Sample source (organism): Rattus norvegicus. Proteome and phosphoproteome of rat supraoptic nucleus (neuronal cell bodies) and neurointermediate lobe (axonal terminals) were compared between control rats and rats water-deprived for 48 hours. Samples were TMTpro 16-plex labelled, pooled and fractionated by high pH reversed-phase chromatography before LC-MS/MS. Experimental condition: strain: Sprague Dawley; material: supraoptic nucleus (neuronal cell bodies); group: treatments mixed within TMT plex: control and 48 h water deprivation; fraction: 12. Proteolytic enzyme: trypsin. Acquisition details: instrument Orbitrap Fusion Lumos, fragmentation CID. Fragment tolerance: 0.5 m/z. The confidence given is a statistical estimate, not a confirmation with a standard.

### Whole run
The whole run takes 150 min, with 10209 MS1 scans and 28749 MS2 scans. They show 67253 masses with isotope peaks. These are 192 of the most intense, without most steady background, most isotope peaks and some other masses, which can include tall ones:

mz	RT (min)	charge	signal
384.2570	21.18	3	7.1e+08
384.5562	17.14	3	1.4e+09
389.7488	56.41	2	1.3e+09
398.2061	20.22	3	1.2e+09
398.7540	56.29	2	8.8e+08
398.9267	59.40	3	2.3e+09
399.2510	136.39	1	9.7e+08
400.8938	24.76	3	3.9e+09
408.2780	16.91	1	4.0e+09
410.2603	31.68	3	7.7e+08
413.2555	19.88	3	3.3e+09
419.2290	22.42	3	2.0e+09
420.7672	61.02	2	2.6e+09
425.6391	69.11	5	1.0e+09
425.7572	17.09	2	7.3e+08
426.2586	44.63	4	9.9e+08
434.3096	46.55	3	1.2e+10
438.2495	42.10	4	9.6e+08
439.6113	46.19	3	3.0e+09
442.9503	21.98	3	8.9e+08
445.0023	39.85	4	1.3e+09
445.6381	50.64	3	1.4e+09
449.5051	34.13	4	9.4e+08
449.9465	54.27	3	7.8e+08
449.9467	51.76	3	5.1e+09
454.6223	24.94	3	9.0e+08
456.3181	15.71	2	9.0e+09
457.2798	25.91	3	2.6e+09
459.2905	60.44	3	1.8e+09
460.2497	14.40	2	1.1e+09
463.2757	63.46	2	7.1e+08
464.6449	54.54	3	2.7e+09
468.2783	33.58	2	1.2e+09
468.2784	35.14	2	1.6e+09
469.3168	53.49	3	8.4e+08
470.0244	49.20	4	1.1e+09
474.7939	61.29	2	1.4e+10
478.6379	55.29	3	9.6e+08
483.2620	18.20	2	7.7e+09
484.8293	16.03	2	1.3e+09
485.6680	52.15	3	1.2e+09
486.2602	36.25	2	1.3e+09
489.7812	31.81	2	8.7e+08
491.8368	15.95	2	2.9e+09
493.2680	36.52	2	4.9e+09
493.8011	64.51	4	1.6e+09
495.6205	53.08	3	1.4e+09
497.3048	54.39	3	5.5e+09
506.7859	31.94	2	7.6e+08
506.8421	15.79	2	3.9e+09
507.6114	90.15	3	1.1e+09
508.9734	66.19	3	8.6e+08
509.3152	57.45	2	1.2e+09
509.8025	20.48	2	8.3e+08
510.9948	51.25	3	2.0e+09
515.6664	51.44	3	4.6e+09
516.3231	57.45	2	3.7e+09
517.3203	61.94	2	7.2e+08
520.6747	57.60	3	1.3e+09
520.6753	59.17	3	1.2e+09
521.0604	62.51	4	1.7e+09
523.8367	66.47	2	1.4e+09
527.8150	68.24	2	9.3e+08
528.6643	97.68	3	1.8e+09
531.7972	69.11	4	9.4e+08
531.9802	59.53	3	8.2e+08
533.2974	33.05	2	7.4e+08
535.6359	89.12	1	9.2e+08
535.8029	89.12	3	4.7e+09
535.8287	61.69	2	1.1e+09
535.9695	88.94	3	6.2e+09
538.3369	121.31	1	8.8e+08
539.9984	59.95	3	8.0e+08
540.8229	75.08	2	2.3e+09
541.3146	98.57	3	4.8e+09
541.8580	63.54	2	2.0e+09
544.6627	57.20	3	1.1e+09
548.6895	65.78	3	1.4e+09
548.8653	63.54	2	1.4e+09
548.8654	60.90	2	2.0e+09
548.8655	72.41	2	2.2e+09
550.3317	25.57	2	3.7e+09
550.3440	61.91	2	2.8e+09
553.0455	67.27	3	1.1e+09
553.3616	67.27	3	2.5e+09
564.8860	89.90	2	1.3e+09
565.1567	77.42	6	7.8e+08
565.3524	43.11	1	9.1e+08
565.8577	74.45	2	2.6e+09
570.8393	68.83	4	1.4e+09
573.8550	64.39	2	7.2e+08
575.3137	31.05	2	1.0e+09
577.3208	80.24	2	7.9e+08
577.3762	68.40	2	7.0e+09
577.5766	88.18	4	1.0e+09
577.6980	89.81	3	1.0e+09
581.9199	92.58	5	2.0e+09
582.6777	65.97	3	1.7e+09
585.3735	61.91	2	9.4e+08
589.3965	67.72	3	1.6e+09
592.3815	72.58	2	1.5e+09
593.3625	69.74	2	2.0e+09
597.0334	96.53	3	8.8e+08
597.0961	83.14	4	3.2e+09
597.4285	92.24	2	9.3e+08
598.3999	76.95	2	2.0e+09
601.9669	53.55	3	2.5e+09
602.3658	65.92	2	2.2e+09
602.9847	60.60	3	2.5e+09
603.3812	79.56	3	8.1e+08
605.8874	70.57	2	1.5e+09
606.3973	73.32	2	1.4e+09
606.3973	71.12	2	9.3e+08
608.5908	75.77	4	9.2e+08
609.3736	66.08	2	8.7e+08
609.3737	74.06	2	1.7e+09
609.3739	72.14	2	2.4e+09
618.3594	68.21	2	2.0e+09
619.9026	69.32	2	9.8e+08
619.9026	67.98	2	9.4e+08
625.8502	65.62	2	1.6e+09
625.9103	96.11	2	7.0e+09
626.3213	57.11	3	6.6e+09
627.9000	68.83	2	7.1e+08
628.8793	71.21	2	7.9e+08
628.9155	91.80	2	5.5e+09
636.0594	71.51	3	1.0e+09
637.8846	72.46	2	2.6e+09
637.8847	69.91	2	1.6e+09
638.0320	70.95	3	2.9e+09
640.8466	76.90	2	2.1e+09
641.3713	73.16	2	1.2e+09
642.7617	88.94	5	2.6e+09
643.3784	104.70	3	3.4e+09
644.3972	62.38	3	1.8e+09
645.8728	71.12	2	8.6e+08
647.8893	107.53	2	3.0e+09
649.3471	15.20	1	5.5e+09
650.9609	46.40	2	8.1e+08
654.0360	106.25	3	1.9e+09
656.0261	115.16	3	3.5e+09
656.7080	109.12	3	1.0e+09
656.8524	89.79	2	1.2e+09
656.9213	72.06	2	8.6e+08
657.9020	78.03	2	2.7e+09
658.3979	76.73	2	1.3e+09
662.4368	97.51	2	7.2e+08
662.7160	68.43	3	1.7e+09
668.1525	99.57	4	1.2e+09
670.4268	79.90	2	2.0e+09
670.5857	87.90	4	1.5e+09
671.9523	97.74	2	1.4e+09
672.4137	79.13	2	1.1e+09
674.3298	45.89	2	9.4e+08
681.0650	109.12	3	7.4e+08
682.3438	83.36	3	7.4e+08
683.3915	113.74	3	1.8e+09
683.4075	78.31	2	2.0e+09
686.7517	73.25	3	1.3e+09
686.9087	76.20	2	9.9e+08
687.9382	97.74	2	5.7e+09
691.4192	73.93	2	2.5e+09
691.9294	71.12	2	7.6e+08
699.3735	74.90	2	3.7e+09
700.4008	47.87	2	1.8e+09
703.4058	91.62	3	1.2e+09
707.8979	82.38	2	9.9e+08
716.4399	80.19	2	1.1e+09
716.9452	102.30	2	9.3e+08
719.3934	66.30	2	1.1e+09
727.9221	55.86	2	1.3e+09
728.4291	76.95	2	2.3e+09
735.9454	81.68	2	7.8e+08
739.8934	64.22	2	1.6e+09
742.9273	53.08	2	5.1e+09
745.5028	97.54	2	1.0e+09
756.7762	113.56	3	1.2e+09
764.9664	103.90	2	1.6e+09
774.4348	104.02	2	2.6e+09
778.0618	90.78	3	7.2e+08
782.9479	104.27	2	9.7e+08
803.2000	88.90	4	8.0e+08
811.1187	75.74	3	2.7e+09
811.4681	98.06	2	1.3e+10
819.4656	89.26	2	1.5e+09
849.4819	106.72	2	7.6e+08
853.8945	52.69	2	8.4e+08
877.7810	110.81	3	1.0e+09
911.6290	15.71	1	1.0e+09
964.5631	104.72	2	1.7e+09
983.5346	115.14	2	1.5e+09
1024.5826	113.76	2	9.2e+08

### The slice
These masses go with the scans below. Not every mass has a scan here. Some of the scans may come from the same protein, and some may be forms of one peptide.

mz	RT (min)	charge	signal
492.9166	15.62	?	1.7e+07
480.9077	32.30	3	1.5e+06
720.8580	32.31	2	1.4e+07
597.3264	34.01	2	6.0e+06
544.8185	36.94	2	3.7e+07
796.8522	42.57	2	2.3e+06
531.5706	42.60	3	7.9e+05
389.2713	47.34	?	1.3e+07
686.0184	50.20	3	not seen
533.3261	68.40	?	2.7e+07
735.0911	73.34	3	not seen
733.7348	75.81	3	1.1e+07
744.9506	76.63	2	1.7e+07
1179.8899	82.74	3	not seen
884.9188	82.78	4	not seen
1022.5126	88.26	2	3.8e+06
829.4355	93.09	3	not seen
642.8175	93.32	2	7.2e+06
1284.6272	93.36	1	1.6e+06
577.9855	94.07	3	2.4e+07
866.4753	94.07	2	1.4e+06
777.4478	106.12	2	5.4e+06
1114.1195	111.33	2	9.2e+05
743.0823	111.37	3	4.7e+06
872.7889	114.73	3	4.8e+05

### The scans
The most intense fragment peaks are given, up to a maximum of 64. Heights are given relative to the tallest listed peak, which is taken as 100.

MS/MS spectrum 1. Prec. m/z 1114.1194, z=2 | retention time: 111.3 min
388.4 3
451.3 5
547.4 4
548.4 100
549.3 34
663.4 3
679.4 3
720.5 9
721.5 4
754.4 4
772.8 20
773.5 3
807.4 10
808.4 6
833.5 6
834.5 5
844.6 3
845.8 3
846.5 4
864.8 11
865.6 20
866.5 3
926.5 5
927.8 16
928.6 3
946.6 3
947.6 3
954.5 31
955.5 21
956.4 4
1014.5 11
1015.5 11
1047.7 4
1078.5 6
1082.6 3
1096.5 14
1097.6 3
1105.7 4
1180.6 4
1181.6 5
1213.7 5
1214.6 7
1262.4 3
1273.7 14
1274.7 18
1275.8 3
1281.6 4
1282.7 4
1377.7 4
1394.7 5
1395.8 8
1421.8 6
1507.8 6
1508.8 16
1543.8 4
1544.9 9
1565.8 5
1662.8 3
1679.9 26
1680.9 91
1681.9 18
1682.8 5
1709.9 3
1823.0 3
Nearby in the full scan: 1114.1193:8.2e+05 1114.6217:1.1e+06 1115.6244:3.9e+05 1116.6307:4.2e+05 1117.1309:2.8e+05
Likeliest peptide: [TMTpro]-TLC[Carbamidomethyl]QFPETLLGDPK[TMTpro]
Confidence: high, 99%
Protein: Potassium voltage-gated channel subfamily A member 3 (Kcna3, P15384)
Peak identities: y2 (548.4) | y2 iso1 (549.3) | b5 (954.5) | b12 (1679.9) | b5 iso1 (955.5) | y9 (1273.7) | b4 (807.4) | y4 (720.5) | b10 (1507.8) | b4 iso1 (808.4) | y5 (833.5) | a5 (926.5) | b9 (1394.7) | y1 (451.3) | y4 iso1 (721.5) | b8 (1281.6) | b7 (1180.6) | y7 (1047.7) | b9-NH3 (1377.7) | b3 (679.4) | y3 (663.4) | b12-NH3 (1662.8) | y6 (946.6)

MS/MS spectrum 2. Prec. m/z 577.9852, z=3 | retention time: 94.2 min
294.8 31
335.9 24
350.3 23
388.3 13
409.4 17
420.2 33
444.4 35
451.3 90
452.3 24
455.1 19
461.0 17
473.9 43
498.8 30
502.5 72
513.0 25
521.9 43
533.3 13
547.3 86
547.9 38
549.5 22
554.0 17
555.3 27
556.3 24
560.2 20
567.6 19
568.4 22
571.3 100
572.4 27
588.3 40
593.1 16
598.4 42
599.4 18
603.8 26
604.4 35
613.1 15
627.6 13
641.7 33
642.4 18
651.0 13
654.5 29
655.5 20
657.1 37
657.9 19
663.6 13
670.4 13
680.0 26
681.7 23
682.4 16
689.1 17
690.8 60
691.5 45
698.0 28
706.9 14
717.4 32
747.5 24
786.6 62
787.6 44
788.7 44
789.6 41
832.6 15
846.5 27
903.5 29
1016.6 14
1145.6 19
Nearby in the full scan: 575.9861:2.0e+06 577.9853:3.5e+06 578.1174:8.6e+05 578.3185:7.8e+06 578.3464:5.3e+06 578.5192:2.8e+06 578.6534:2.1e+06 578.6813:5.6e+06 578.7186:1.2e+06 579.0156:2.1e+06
Likeliest peptide: [TMTpro]-DLHFEGMFK[TMTpro]
Confidence: high, 99%
Protein: ER membrane protein complex subunit 3 (Emc3, Q5U2V8)
Peak identities: y1 (451.3) | b6(2+) (502.5) | y4 (786.6) | b5(2+) (473.9) | y2 (598.4) | y8(2+) (657.1) | b1 (420.2) | b8(2+) (641.7) | y1 iso1 (452.3) | b3(2+) (335.9) | b7(2+) (567.6) | a3 (642.4) | y2 iso1 (599.4) | b4(2+) (409.4) | b3 (670.4) | b2 (533.3)

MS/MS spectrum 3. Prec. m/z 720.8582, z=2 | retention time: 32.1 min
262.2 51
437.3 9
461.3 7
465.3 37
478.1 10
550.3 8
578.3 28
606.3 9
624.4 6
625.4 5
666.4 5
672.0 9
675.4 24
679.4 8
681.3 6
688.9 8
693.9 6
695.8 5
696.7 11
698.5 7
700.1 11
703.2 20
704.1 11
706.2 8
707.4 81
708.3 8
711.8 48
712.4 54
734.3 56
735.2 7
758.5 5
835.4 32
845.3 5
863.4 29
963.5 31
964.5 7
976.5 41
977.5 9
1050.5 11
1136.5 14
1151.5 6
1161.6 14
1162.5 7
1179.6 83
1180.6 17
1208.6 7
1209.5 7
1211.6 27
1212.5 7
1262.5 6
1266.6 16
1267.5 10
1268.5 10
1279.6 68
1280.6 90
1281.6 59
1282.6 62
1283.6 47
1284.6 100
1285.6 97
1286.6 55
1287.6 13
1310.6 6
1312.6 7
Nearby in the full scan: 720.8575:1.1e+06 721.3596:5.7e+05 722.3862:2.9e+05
Likeliest peptide: [TMTpro]-C[Carbamidomethyl]LEQQSESR
Confidence: high, 99%
Protein: SLIT-ROBO Rho GTPase activating protein 3 (Srgap3, A0A8I6GHT9)
Peak identities: b7 (1179.6) | b3 (707.4) | y6 (734.3) | y2 (262.2) | precursor-H2O(2+) (711.8) | y8 (976.5) | b1 (465.3) | b4 (835.4) | b5 (963.5) | y7 (863.4) | b2 (578.3) | b7 iso1 (1180.6) | b8 (1266.6) | b7-H2O (1161.6) | b6 (1050.5) | b8 iso1 (1267.5) | y4 (478.1) | y5 (606.3) | a1 (437.3) | y8 iso1 (977.5) | a3 (679.4) | b3 iso1 (708.3) | a2 (550.3) | y6 iso1 (735.2) | y4-NH3 (461.3) | b5 iso1 (964.5) | a7 (1151.5) | y7-H2O (845.3)

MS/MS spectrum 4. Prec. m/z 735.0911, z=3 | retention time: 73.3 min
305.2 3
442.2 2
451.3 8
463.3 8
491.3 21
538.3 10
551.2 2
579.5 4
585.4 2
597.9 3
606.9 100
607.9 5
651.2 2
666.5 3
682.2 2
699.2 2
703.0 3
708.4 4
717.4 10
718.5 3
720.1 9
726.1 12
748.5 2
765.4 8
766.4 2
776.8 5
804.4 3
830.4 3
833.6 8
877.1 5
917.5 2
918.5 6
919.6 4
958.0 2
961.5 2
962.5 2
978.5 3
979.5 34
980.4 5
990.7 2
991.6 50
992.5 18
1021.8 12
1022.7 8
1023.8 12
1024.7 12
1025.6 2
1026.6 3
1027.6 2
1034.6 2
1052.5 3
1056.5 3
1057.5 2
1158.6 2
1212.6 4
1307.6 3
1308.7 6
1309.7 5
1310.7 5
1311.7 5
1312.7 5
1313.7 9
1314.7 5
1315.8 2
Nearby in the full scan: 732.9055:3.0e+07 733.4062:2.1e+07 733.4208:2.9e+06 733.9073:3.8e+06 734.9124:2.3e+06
Likeliest peptide: [TMTpro]-K[TMTpro]LC[Carbamidomethyl]SDPEGGLSK[TMTpro]
Confidence: high, 99%
Protein: Zinc finger ZZ-type and EF-hand domain containing 1 (Zzef1, D3ZG78)
Peak identities: b5(2+) (606.9) | y7 (991.6) | y7 iso1 (992.5) | y2 (538.3) | b7(2+) (720.1) | y5 (765.4) | b10(2+) or b2-NH3 (833.6) | y1 (451.3) | b11(2+) (877.1) | b5 (1212.6) | y4 (708.4) | y5 iso1 (766.4)

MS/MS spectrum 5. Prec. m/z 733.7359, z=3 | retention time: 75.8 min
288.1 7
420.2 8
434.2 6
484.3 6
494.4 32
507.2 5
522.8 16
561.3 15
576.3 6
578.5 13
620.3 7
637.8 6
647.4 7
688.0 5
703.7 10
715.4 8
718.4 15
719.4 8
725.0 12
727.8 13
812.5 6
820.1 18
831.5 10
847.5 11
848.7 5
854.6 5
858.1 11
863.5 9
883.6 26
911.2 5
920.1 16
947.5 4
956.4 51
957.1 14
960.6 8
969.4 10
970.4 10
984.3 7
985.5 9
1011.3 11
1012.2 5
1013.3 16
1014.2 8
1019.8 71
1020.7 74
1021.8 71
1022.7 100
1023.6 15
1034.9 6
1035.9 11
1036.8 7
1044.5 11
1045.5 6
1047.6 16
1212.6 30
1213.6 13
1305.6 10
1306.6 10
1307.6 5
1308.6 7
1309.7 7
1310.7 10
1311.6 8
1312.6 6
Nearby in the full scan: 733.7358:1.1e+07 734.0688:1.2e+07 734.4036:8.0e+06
Likeliest peptide: [TMTpro]-EAAAALRPAPPC[Carbamidomethyl]ESLVSR
Confidence: high, 99%
Protein: Zinc finger ZZ-type and EF-hand domain containing 1 (Zzef1, D3ZG78)
Peak identities: b7(2+) (494.4) | y11 (1212.6) | y17(2+) (883.6) | b13(2+) (820.1) | y9(2+) (522.8) | b17(2+) (1013.3) | b15(2+) (920.1) | y5 (561.3) | b5 (718.4) | b9(2+) (578.5) | precursor-H2O(3+) (727.8) | y11 iso1 (1213.6) | y9 (1044.5) | b16(2+) or b7-H2O (969.4) | b6 (831.5) | b14(2+) (863.5) | b5 iso1 (719.4) | b16-H2O(2+) (960.6) | b4 (647.4) | b1 (434.2) | y15(2+) (812.5) | y9 iso1 (1045.5) | b3 (576.3) | b14-H2O(2+) (854.6) | y8 (947.5)

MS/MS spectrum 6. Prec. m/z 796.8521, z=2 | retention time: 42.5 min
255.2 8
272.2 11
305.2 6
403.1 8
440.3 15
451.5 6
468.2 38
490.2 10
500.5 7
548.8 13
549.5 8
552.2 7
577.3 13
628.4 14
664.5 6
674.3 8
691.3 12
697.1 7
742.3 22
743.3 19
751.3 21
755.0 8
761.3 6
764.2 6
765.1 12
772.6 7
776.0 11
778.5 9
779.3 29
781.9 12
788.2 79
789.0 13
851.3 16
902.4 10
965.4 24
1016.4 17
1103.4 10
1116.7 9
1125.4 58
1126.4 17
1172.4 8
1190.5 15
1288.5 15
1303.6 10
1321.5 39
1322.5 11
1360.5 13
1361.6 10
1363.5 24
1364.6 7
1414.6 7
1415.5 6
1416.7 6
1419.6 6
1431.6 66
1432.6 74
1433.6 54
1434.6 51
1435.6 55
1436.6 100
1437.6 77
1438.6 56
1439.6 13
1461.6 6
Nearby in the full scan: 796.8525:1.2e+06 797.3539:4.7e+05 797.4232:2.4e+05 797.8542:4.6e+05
Likeliest peptide: [TMTpro]-YC[Carbamidomethyl]NC[Carbamidomethyl]NSSMPR
Confidence: high, 99%
Protein: Phosphofurin acidic cluster sorting protein 1 (Pacs1, O88588)
Peak identities: precursor-H2O(2+) (788.2) | y9 (1125.4) | b8 (1321.5) | b1 (468.2) | y8 (965.4) | b3 (742.3) | y9 iso1 (1126.4) | b5 (1016.4) | y7 (851.3) | b7 (1190.5) | a1 (440.3) | b2 (628.4) | y5 (577.3) | y6 (691.3) | y2 (272.2) | b8 iso1 (1322.5) | b6 (1103.4) | y4 (490.2) | b8-H2O (1303.6) | b4 (902.4) | y2-NH3 (255.2) | y3 (403.1) | b7-H2O (1172.4) | y6-NH3 (674.3)

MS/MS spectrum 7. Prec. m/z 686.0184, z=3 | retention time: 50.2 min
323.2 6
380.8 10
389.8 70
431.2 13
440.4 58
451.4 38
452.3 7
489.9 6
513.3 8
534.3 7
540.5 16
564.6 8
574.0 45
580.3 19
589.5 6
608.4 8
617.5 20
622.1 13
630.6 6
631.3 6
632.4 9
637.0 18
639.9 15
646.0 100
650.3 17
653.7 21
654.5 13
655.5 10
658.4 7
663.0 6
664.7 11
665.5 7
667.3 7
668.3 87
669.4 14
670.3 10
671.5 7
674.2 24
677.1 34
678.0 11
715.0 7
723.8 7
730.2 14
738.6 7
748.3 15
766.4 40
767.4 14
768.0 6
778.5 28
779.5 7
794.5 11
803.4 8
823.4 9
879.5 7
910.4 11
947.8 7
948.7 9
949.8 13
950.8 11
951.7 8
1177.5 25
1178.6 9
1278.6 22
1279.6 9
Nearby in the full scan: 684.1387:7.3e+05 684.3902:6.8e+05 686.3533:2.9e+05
Likeliest peptide: SSSSSSSGVGSPAVTPTEK[TMTpro]
Confidence: high, 99%
Protein: SLIT-ROBO Rho GTPase activating protein 3 (Srgap3, A0A8I6GHT9)
Peak identities: y10(2+) (646.0) | y4(2+) (389.8) | y5(2+) (440.4) | y8(2+) (574.0) | b9 (766.4) | y1 (451.4) | y4 (778.5) | b14 (1177.5) | b15 (1278.6) | y9(2+) (617.5) | y2 or b14-H2O(2+) (580.3) | y10-H2O(2+) (637.0) | b15(2+) (639.9) | b9-H2O (748.3) | b11 (910.4) | b18-H2O(2+) (794.5) | b15 iso1 (1279.6) | b10 (823.4) | b14 iso1 (1178.6) | y9-H2O(2+) (608.4) | b18(2+) (803.4) | y1 iso1 (452.3) | y5 (879.5) | y4 iso1 (779.5) | b8 (667.3) | y12(2+) (723.8) | y12-H2O(2+) (715.0) | y6(2+) (489.9) | b14(2+) (589.5)

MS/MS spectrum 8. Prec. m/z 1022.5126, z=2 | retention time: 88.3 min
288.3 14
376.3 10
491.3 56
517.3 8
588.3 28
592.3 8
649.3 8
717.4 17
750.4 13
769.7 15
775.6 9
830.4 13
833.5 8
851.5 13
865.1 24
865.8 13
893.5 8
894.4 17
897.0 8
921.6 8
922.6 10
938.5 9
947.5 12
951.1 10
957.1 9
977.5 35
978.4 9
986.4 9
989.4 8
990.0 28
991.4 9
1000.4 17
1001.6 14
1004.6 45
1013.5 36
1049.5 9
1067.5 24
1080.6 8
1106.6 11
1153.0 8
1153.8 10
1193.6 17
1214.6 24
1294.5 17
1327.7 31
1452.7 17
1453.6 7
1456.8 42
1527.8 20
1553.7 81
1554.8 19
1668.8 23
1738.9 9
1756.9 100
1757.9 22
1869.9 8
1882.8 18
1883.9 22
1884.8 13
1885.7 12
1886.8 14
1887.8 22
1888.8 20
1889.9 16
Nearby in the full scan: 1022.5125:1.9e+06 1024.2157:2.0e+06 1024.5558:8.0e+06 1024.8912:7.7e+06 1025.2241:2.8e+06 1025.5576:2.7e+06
Likeliest peptide: [TMTpro]-ADTGTTSEFIEAGGDIR
Confidence: high, 99%
Protein: Fibrinogen alpha chain (Fga, P06399)
Peak identities: b15 (1756.9) | y15 (1553.7) | b2 (491.3) | b11 (1456.8) | precursor-H2O(2+) (1013.5) | y9 (977.5) | b10 (1327.7) | y6 (588.3) | b9 (1214.6) | b8 (1067.5) | y16 (1668.8) | b15 iso1 (1757.9) | b12 (1527.8) | y15 iso1 (1554.8) | y11 (1193.6) | y12 (1294.5) | y7 (717.4) | y14 (1452.7) | y2 (288.3) | b5 (750.4) | y8 (830.4) | b6 (851.5) | y10 (1106.6) | b1 (376.3) | b8-H2O (1049.5) | b15-H2O (1738.9) | b7 (938.5) | y9 iso1 (978.4) | b4 (649.3) | y5 (517.3) | b3 (592.3) | b7-NH3 (921.6) | b16 (1869.9) | b6-H2O (833.5) | y14 iso1 (1453.6)

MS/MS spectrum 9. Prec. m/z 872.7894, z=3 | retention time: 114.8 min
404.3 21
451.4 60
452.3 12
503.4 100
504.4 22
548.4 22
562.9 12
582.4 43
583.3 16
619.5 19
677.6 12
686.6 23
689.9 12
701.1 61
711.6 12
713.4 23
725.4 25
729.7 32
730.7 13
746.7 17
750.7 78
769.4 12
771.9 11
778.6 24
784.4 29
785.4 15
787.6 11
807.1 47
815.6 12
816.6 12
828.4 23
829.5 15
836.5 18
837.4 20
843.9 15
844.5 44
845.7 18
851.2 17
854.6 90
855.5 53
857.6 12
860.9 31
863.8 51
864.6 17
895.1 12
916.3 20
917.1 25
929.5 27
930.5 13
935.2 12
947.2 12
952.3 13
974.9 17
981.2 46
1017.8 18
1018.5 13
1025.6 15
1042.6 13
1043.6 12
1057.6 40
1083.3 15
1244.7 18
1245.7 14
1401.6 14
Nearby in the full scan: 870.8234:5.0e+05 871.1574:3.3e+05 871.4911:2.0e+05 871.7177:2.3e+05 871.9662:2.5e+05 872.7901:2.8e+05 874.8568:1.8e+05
Likeliest peptide: [TMTpro]-VVPPSPM[Oxidation]TDPTMLTDMMK[TMTpro] picked at isotope +1
Confidence: fairly high, 85%
Competing matches: [TMTpro]-VVPPSPMTDPTM[Oxidation]LTDMMK[TMTpro] picked at isotope +1 (very low, 5%); [TMTpro]-VVPPSP[Oxidation]MTDPTMLTDMMK[TMTpro] picked at isotope +1 (very low, 5%)
These differ only in where the modification sits.
Protein: ER membrane protein complex subunit 3 (Emc3, Q5U2V8)
Peak identities, taking the likeliest candidate: b2 (503.4) | y1 (451.4) | y2 (582.4) | b5 (784.4) | y5 (929.5) | b12-H2O(2+) (778.6) | y9(2+) (686.6) | y4 (828.4) | y3 (713.4) | b2 iso1 (504.4) | b1 (404.3) | b16(2+) (1017.8) | b9 (1244.7) | y2 iso1 (583.3) | b17(2+) (1083.3) | b5 iso1 (785.4) | b13(2+) (843.9) | y4 iso1 (829.5) | y6-NH3 (1025.6) | b9 iso1 (1245.7) | y6 (1042.6) | y5 iso1 (930.5) | b15(2+) (952.3) | y1 iso1 (452.3) | b12(2+) (787.6)

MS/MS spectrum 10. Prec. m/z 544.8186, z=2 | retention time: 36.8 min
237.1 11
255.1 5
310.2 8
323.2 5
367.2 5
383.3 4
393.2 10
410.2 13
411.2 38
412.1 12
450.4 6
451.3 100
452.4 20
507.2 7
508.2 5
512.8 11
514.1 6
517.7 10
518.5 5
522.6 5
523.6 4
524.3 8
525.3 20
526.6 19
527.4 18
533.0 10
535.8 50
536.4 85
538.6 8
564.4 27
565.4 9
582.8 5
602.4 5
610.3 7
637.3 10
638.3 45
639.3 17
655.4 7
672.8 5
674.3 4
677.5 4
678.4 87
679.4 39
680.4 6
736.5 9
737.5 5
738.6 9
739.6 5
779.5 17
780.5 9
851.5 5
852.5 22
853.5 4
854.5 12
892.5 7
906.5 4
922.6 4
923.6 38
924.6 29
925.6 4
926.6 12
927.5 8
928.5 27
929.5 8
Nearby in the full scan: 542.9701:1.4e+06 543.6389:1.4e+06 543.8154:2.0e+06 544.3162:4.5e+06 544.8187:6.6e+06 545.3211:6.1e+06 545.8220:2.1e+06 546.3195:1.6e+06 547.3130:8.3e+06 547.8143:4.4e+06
Likeliest peptide: none found

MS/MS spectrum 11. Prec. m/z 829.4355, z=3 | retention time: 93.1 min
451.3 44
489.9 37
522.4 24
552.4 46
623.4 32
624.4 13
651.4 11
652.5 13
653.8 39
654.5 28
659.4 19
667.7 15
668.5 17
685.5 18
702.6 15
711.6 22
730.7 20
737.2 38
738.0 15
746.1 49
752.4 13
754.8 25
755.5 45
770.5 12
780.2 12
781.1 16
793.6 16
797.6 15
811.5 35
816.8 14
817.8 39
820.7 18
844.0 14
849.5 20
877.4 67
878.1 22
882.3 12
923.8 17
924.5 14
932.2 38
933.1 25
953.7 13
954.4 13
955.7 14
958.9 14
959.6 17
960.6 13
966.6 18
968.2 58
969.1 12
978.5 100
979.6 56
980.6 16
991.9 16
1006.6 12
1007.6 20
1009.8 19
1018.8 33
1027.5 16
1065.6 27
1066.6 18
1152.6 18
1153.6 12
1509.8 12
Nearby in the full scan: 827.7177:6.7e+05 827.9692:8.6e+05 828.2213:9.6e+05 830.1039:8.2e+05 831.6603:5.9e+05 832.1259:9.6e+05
Likeliest peptide: SK[TMTpro]GFGFVC[Carbamidomethyl]FSSPEEATK[TMTpro]
Confidence: high, 99%
Protein: Polyadenylate-binding protein 1 (Pabpc1, Q9EPH8)
Peak identities: y6 (978.5) | b15(2+) (968.2) | y6 iso1 (979.6) | b11-H2O(2+) (746.1) | y2 (552.4) | y1 (451.3) | b14(2+) (932.2) | y6(2+) (489.9) | b16(2+) (1018.8) | y3 (623.4) | y7 (1065.6) | b11(2+) (754.8) | b10(2+) (711.6) | y10(2+) (730.7) | y7 iso1 (1066.6) | y8 (1152.6) | b7 (1027.5) | y14(2+) (955.7) | y3 iso1 (624.4) | y4 (752.4) | y8 iso1 (1153.6) | y11(2+) (780.2)

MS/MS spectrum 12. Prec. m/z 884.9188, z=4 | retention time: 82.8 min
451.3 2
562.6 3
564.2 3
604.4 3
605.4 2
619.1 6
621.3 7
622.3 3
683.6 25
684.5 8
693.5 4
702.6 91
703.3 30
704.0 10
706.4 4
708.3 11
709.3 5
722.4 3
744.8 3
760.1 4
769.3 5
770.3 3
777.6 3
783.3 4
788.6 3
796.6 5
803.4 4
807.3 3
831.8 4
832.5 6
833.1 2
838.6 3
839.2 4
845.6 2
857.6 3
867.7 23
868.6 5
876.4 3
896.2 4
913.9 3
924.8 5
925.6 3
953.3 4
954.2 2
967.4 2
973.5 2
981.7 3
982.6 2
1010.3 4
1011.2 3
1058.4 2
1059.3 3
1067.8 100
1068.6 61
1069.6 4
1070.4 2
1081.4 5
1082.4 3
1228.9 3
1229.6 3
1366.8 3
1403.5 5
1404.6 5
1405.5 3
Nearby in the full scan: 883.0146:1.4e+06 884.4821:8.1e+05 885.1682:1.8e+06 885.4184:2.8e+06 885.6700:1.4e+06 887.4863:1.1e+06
Likeliest peptide: [TMTpro]-TVVPGDHLLEPEAAGGGGGDPPQGGC[Carbamidomethyl]VSGGGC[Carbamidomethyl]DR
Confidence: high, 99%
Protein: Potassium voltage-gated channel subfamily A member 3 (Kcna3, P15384)
Peak identities: b20(2+) (1067.8) | y14(2+) (702.6) | b10(2+) (683.6) | b14(2+) (867.7) | y7 (708.3) | y6 (621.3) | y7 iso1 (709.3) | y14 iso1 (1404.6) | y14 (1403.5) | y11 (1081.4) | y11 iso1 (1082.4) | y5 (564.2) | y8 (807.3) | y6 iso1 (622.3) | b3 (604.4) | y9 (967.4)

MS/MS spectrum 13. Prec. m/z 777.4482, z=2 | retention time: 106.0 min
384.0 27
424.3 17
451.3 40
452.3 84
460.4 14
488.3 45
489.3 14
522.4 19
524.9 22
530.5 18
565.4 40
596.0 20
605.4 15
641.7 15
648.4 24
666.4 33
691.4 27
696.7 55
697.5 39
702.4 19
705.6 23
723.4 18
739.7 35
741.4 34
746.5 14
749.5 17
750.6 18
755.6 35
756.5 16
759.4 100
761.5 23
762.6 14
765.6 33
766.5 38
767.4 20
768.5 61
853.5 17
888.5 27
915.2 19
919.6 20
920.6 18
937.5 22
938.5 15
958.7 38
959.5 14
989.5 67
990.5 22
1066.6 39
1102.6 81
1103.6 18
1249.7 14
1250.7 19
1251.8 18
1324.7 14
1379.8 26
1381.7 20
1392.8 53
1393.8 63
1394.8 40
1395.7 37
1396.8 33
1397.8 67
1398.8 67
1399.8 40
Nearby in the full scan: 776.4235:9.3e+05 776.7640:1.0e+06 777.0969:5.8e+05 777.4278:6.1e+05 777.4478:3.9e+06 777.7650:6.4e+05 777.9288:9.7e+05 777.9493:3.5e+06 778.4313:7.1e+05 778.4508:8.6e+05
Likeliest peptide: [TMTpro]-FITLGTELAER
Confidence: high, 99%
Protein: Potassium voltage-gated channel subfamily A member 3 (Kcna3, P15384)
Peak identities: b1 (452.3) | y10 (1102.6) | y9 (989.5) | precursor-H2O(2+) (768.5) | y4 (488.3) | b2 (565.4) | b7 (1066.6) | b3 (666.4) | y8 (888.5) | b10 (1379.8) | b3-H2O (648.4) | b4-H2O (761.5) | b6 (937.5) | y9 iso1 (990.5) | b6-H2O (919.6) | b9 (1250.7) | b9 iso1 (1251.8) | y10 iso1 (1103.6) | a1 (424.3) | b6 iso1 (938.5) | y4 iso1 (489.3) | b4-H2O iso1 (762.6)

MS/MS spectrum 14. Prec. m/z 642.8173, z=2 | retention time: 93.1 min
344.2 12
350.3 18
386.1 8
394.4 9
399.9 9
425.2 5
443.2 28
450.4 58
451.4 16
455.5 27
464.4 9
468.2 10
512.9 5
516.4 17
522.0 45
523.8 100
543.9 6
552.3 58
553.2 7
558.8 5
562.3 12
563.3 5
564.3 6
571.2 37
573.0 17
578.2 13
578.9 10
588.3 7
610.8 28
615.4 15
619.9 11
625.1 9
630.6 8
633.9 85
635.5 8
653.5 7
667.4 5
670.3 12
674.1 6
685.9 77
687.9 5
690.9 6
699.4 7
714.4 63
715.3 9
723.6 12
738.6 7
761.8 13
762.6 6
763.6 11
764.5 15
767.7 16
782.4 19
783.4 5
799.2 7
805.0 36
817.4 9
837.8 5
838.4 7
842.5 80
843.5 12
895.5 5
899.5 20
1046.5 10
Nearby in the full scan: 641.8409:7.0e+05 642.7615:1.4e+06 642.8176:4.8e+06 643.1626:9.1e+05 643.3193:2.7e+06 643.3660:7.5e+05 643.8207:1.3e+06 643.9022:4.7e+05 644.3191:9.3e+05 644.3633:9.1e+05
Likeliest peptide: [TMTpro]-YFVQGM[Oxidation]GY
Confidence: high, 99%
Protein: Protein NDRG1 (Ndrg1, Q6JE36) (or a close relative)
Peak identities: precursor-H2O(2+) (633.9) | b4 (842.5) | b3 (714.4) | y5 (571.2) | y4 (443.2) | b5 (899.5) | b2 (615.4) | y6 (670.3) | b4 iso1 (843.5) | b1 (468.2) | b6 (1046.5) | y7 (817.4) | b3 iso1 (715.3) | y3 (386.1) | y4-H2O (425.2)

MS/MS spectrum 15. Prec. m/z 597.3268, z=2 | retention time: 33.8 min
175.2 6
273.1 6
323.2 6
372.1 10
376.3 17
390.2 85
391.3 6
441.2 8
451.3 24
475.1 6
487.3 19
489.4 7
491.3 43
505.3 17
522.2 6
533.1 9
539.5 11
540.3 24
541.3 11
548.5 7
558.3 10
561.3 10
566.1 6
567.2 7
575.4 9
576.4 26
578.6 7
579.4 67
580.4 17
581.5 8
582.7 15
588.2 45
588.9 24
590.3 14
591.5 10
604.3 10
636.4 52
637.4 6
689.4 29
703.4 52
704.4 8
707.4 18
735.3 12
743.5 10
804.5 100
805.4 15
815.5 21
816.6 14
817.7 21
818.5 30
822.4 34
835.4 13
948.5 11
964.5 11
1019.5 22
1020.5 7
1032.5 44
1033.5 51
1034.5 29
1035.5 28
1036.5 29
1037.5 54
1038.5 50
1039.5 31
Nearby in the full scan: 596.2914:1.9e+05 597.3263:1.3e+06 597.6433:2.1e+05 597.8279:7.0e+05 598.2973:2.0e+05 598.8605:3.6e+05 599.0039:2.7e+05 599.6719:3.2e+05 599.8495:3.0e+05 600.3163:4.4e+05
Likeliest peptide: [TMTpro]-ADSEQLAR
Confidence: fairly high, 90%
Competing matches: [TMTpro]-AEAIDSQR (very low, 5%)
Another sequence also explains some of the peaks.
Peak identities, taking the likeliest candidate: y6 (703.4) | precursor-H2O(2+) (588.2) | b2 (491.3) | y7 (818.5) | b4-H2O (689.4) | b7 (1019.5) | y4 (487.3) | b4 (707.4) | b1 (376.3) | b5 (835.4) | b6 (948.5) | y6 iso1 (704.4) | b7 iso1 (1020.5) | y1 (175.2)

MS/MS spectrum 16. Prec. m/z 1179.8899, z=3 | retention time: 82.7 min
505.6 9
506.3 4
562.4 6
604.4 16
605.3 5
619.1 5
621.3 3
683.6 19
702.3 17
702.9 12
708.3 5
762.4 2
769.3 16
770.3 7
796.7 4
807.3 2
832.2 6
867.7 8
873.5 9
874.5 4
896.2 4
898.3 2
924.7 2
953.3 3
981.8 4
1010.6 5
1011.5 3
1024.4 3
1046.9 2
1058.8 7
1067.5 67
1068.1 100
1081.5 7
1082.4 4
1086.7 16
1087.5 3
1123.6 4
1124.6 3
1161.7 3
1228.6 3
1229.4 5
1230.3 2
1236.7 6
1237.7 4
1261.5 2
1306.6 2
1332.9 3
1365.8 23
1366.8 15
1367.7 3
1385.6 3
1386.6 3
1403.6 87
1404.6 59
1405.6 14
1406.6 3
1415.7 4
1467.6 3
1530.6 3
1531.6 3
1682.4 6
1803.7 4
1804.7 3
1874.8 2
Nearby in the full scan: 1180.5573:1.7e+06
Likeliest peptide: [TMTpro]-TVVPGDHLLEPEAAGGGGGDPPQGGC[Carbamidomethyl]VSGGGC[Carbamidomethyl]DR picked at isotope +1
Confidence: high, 99%
Protein: Potassium voltage-gated channel subfamily A member 3 (Kcna3, P15384)
Peak identities: y14 (1403.6) | b20(2+) (1067.5) | y14 iso1 (1404.6) | b10 or b26(2+) (1365.8) | b10(2+) (683.6) | y14(2+) (702.3) | y24(2+) (1086.7) | b3 (604.4) | b6 (873.5) | b7(2+) or b2 (505.6) | y11 (1081.5) | b8(2+) (562.4) | b9 (1236.7) | y7 (708.3) | b9(2+) (619.1) | b7 (1010.6) | b8 (1123.6) | b9 iso1 (1237.7) | y11 iso1 (1082.4) | b15(2+) (896.2) | y20 (1803.7) | b6 iso1 (874.5) | y14-H2O (1385.6) | b7 iso1 (1011.5) | y6 (621.3) | b8 iso1 (1124.6) | y10 (1024.4) | y20 iso1 (1804.7) | b23(2+) (1228.6) | y8 (807.3) | y13 (1306.6) | y21 (1874.8)

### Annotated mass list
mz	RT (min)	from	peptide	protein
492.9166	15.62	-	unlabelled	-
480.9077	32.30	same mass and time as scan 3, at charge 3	[TMTpro]-C[Carbamidomethyl]LEQQSESR	Srgap3
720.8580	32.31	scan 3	[TMTpro]-C[Carbamidomethyl]LEQQSESR	Srgap3
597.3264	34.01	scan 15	[TMTpro]-ADSEQLAR	-
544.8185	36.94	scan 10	unlabelled	-
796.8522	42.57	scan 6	[TMTpro]-YC[Carbamidomethyl]NC[Carbamidomethyl]NSSMPR	Pacs1
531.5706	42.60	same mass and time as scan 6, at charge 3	[TMTpro]-YC[Carbamidomethyl]NC[Carbamidomethyl]NSSMPR	Pacs1
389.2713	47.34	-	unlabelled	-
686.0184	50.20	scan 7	SSSSSSSGVGSPAVTPTEK[TMTpro]	Srgap3
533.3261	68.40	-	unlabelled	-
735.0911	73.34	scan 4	[TMTpro]-K[TMTpro]LC[Carbamidomethyl]SDPEGGLSK[TMTpro]	Zzef1
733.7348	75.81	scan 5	[TMTpro]-EAAAALRPAPPC[Carbamidomethyl]ESLVSR	Zzef1
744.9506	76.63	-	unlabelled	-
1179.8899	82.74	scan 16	[TMTpro]-TVVPGDHLLEPEAAGGGGGDPPQGGC[Carbamidomethyl]VSGGGC[Carbamidomethyl]DR picked at isotope +1	Kcna3
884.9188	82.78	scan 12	[TMTpro]-TVVPGDHLLEPEAAGGGGGDPPQGGC[Carbamidomethyl]VSGGGC[Carbamidomethyl]DR	Kcna3
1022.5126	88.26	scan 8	[TMTpro]-ADTGTTSEFIEAGGDIR	Fga
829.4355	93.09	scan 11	SK[TMTpro]GFGFVC[Carbamidomethyl]FSSPEEATK[TMTpro]	Pabpc1
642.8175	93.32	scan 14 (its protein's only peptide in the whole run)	[TMTpro]-YFVQGM[Oxidation]GY	Ndrg1 (or a close relative) (rests on one peptide)
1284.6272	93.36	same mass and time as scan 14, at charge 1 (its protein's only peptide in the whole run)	[TMTpro]-YFVQGM[Oxidation]GY	Ndrg1 (or a close relative) (rests on one peptide)
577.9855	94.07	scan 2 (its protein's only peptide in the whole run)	[TMTpro]-DLHFEGMFK[TMTpro]	Emc3 (rests on one peptide)
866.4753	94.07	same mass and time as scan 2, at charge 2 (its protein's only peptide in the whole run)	[TMTpro]-DLHFEGMFK[TMTpro]	Emc3 (rests on one peptide)
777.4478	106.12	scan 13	[TMTpro]-FITLGTELAER	Kcna3
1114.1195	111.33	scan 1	[TMTpro]-TLC[Carbamidomethyl]QFPETLLGDPK[TMTpro]	Kcna3
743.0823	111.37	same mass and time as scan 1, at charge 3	[TMTpro]-TLC[Carbamidomethyl]QFPETLLGDPK[TMTpro]	Kcna3
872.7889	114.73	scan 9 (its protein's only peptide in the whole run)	[TMTpro]-VVPPSPM[Oxidation]TDPTMLTDMMK[TMTpro] picked at isotope +1 (site uncertain)	Emc3 (rests on one peptide)

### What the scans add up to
- Scans 1, 12, 13 and 16: 3 peptides of Potassium voltage-gated channel subfamily A member 3 (Kcna3, P15384). These scans cover residues 2-35, 71-84 and 290-300 of its 525 residues.
- Scans 2 and 9: 2 peptides of ER membrane protein complex subunit 3 (Emc3, Q5U2V8). These scans cover residues 95-112 and 245-253 of its 261 residues.
- Scans 3 and 7: 2 peptides of SLIT-ROBO Rho GTPase activating protein 3 (Srgap3, A0A8I6GHT9). These scans cover residues 34-42 and 1073-1091 of its 1104 residues.
- Scans 4 and 5: 2 peptides of Zinc finger ZZ-type and EF-hand domain containing 1 (Zzef1, D3ZG78). These scans cover residues 58-75 and 1067-1078 of its 2965 residues.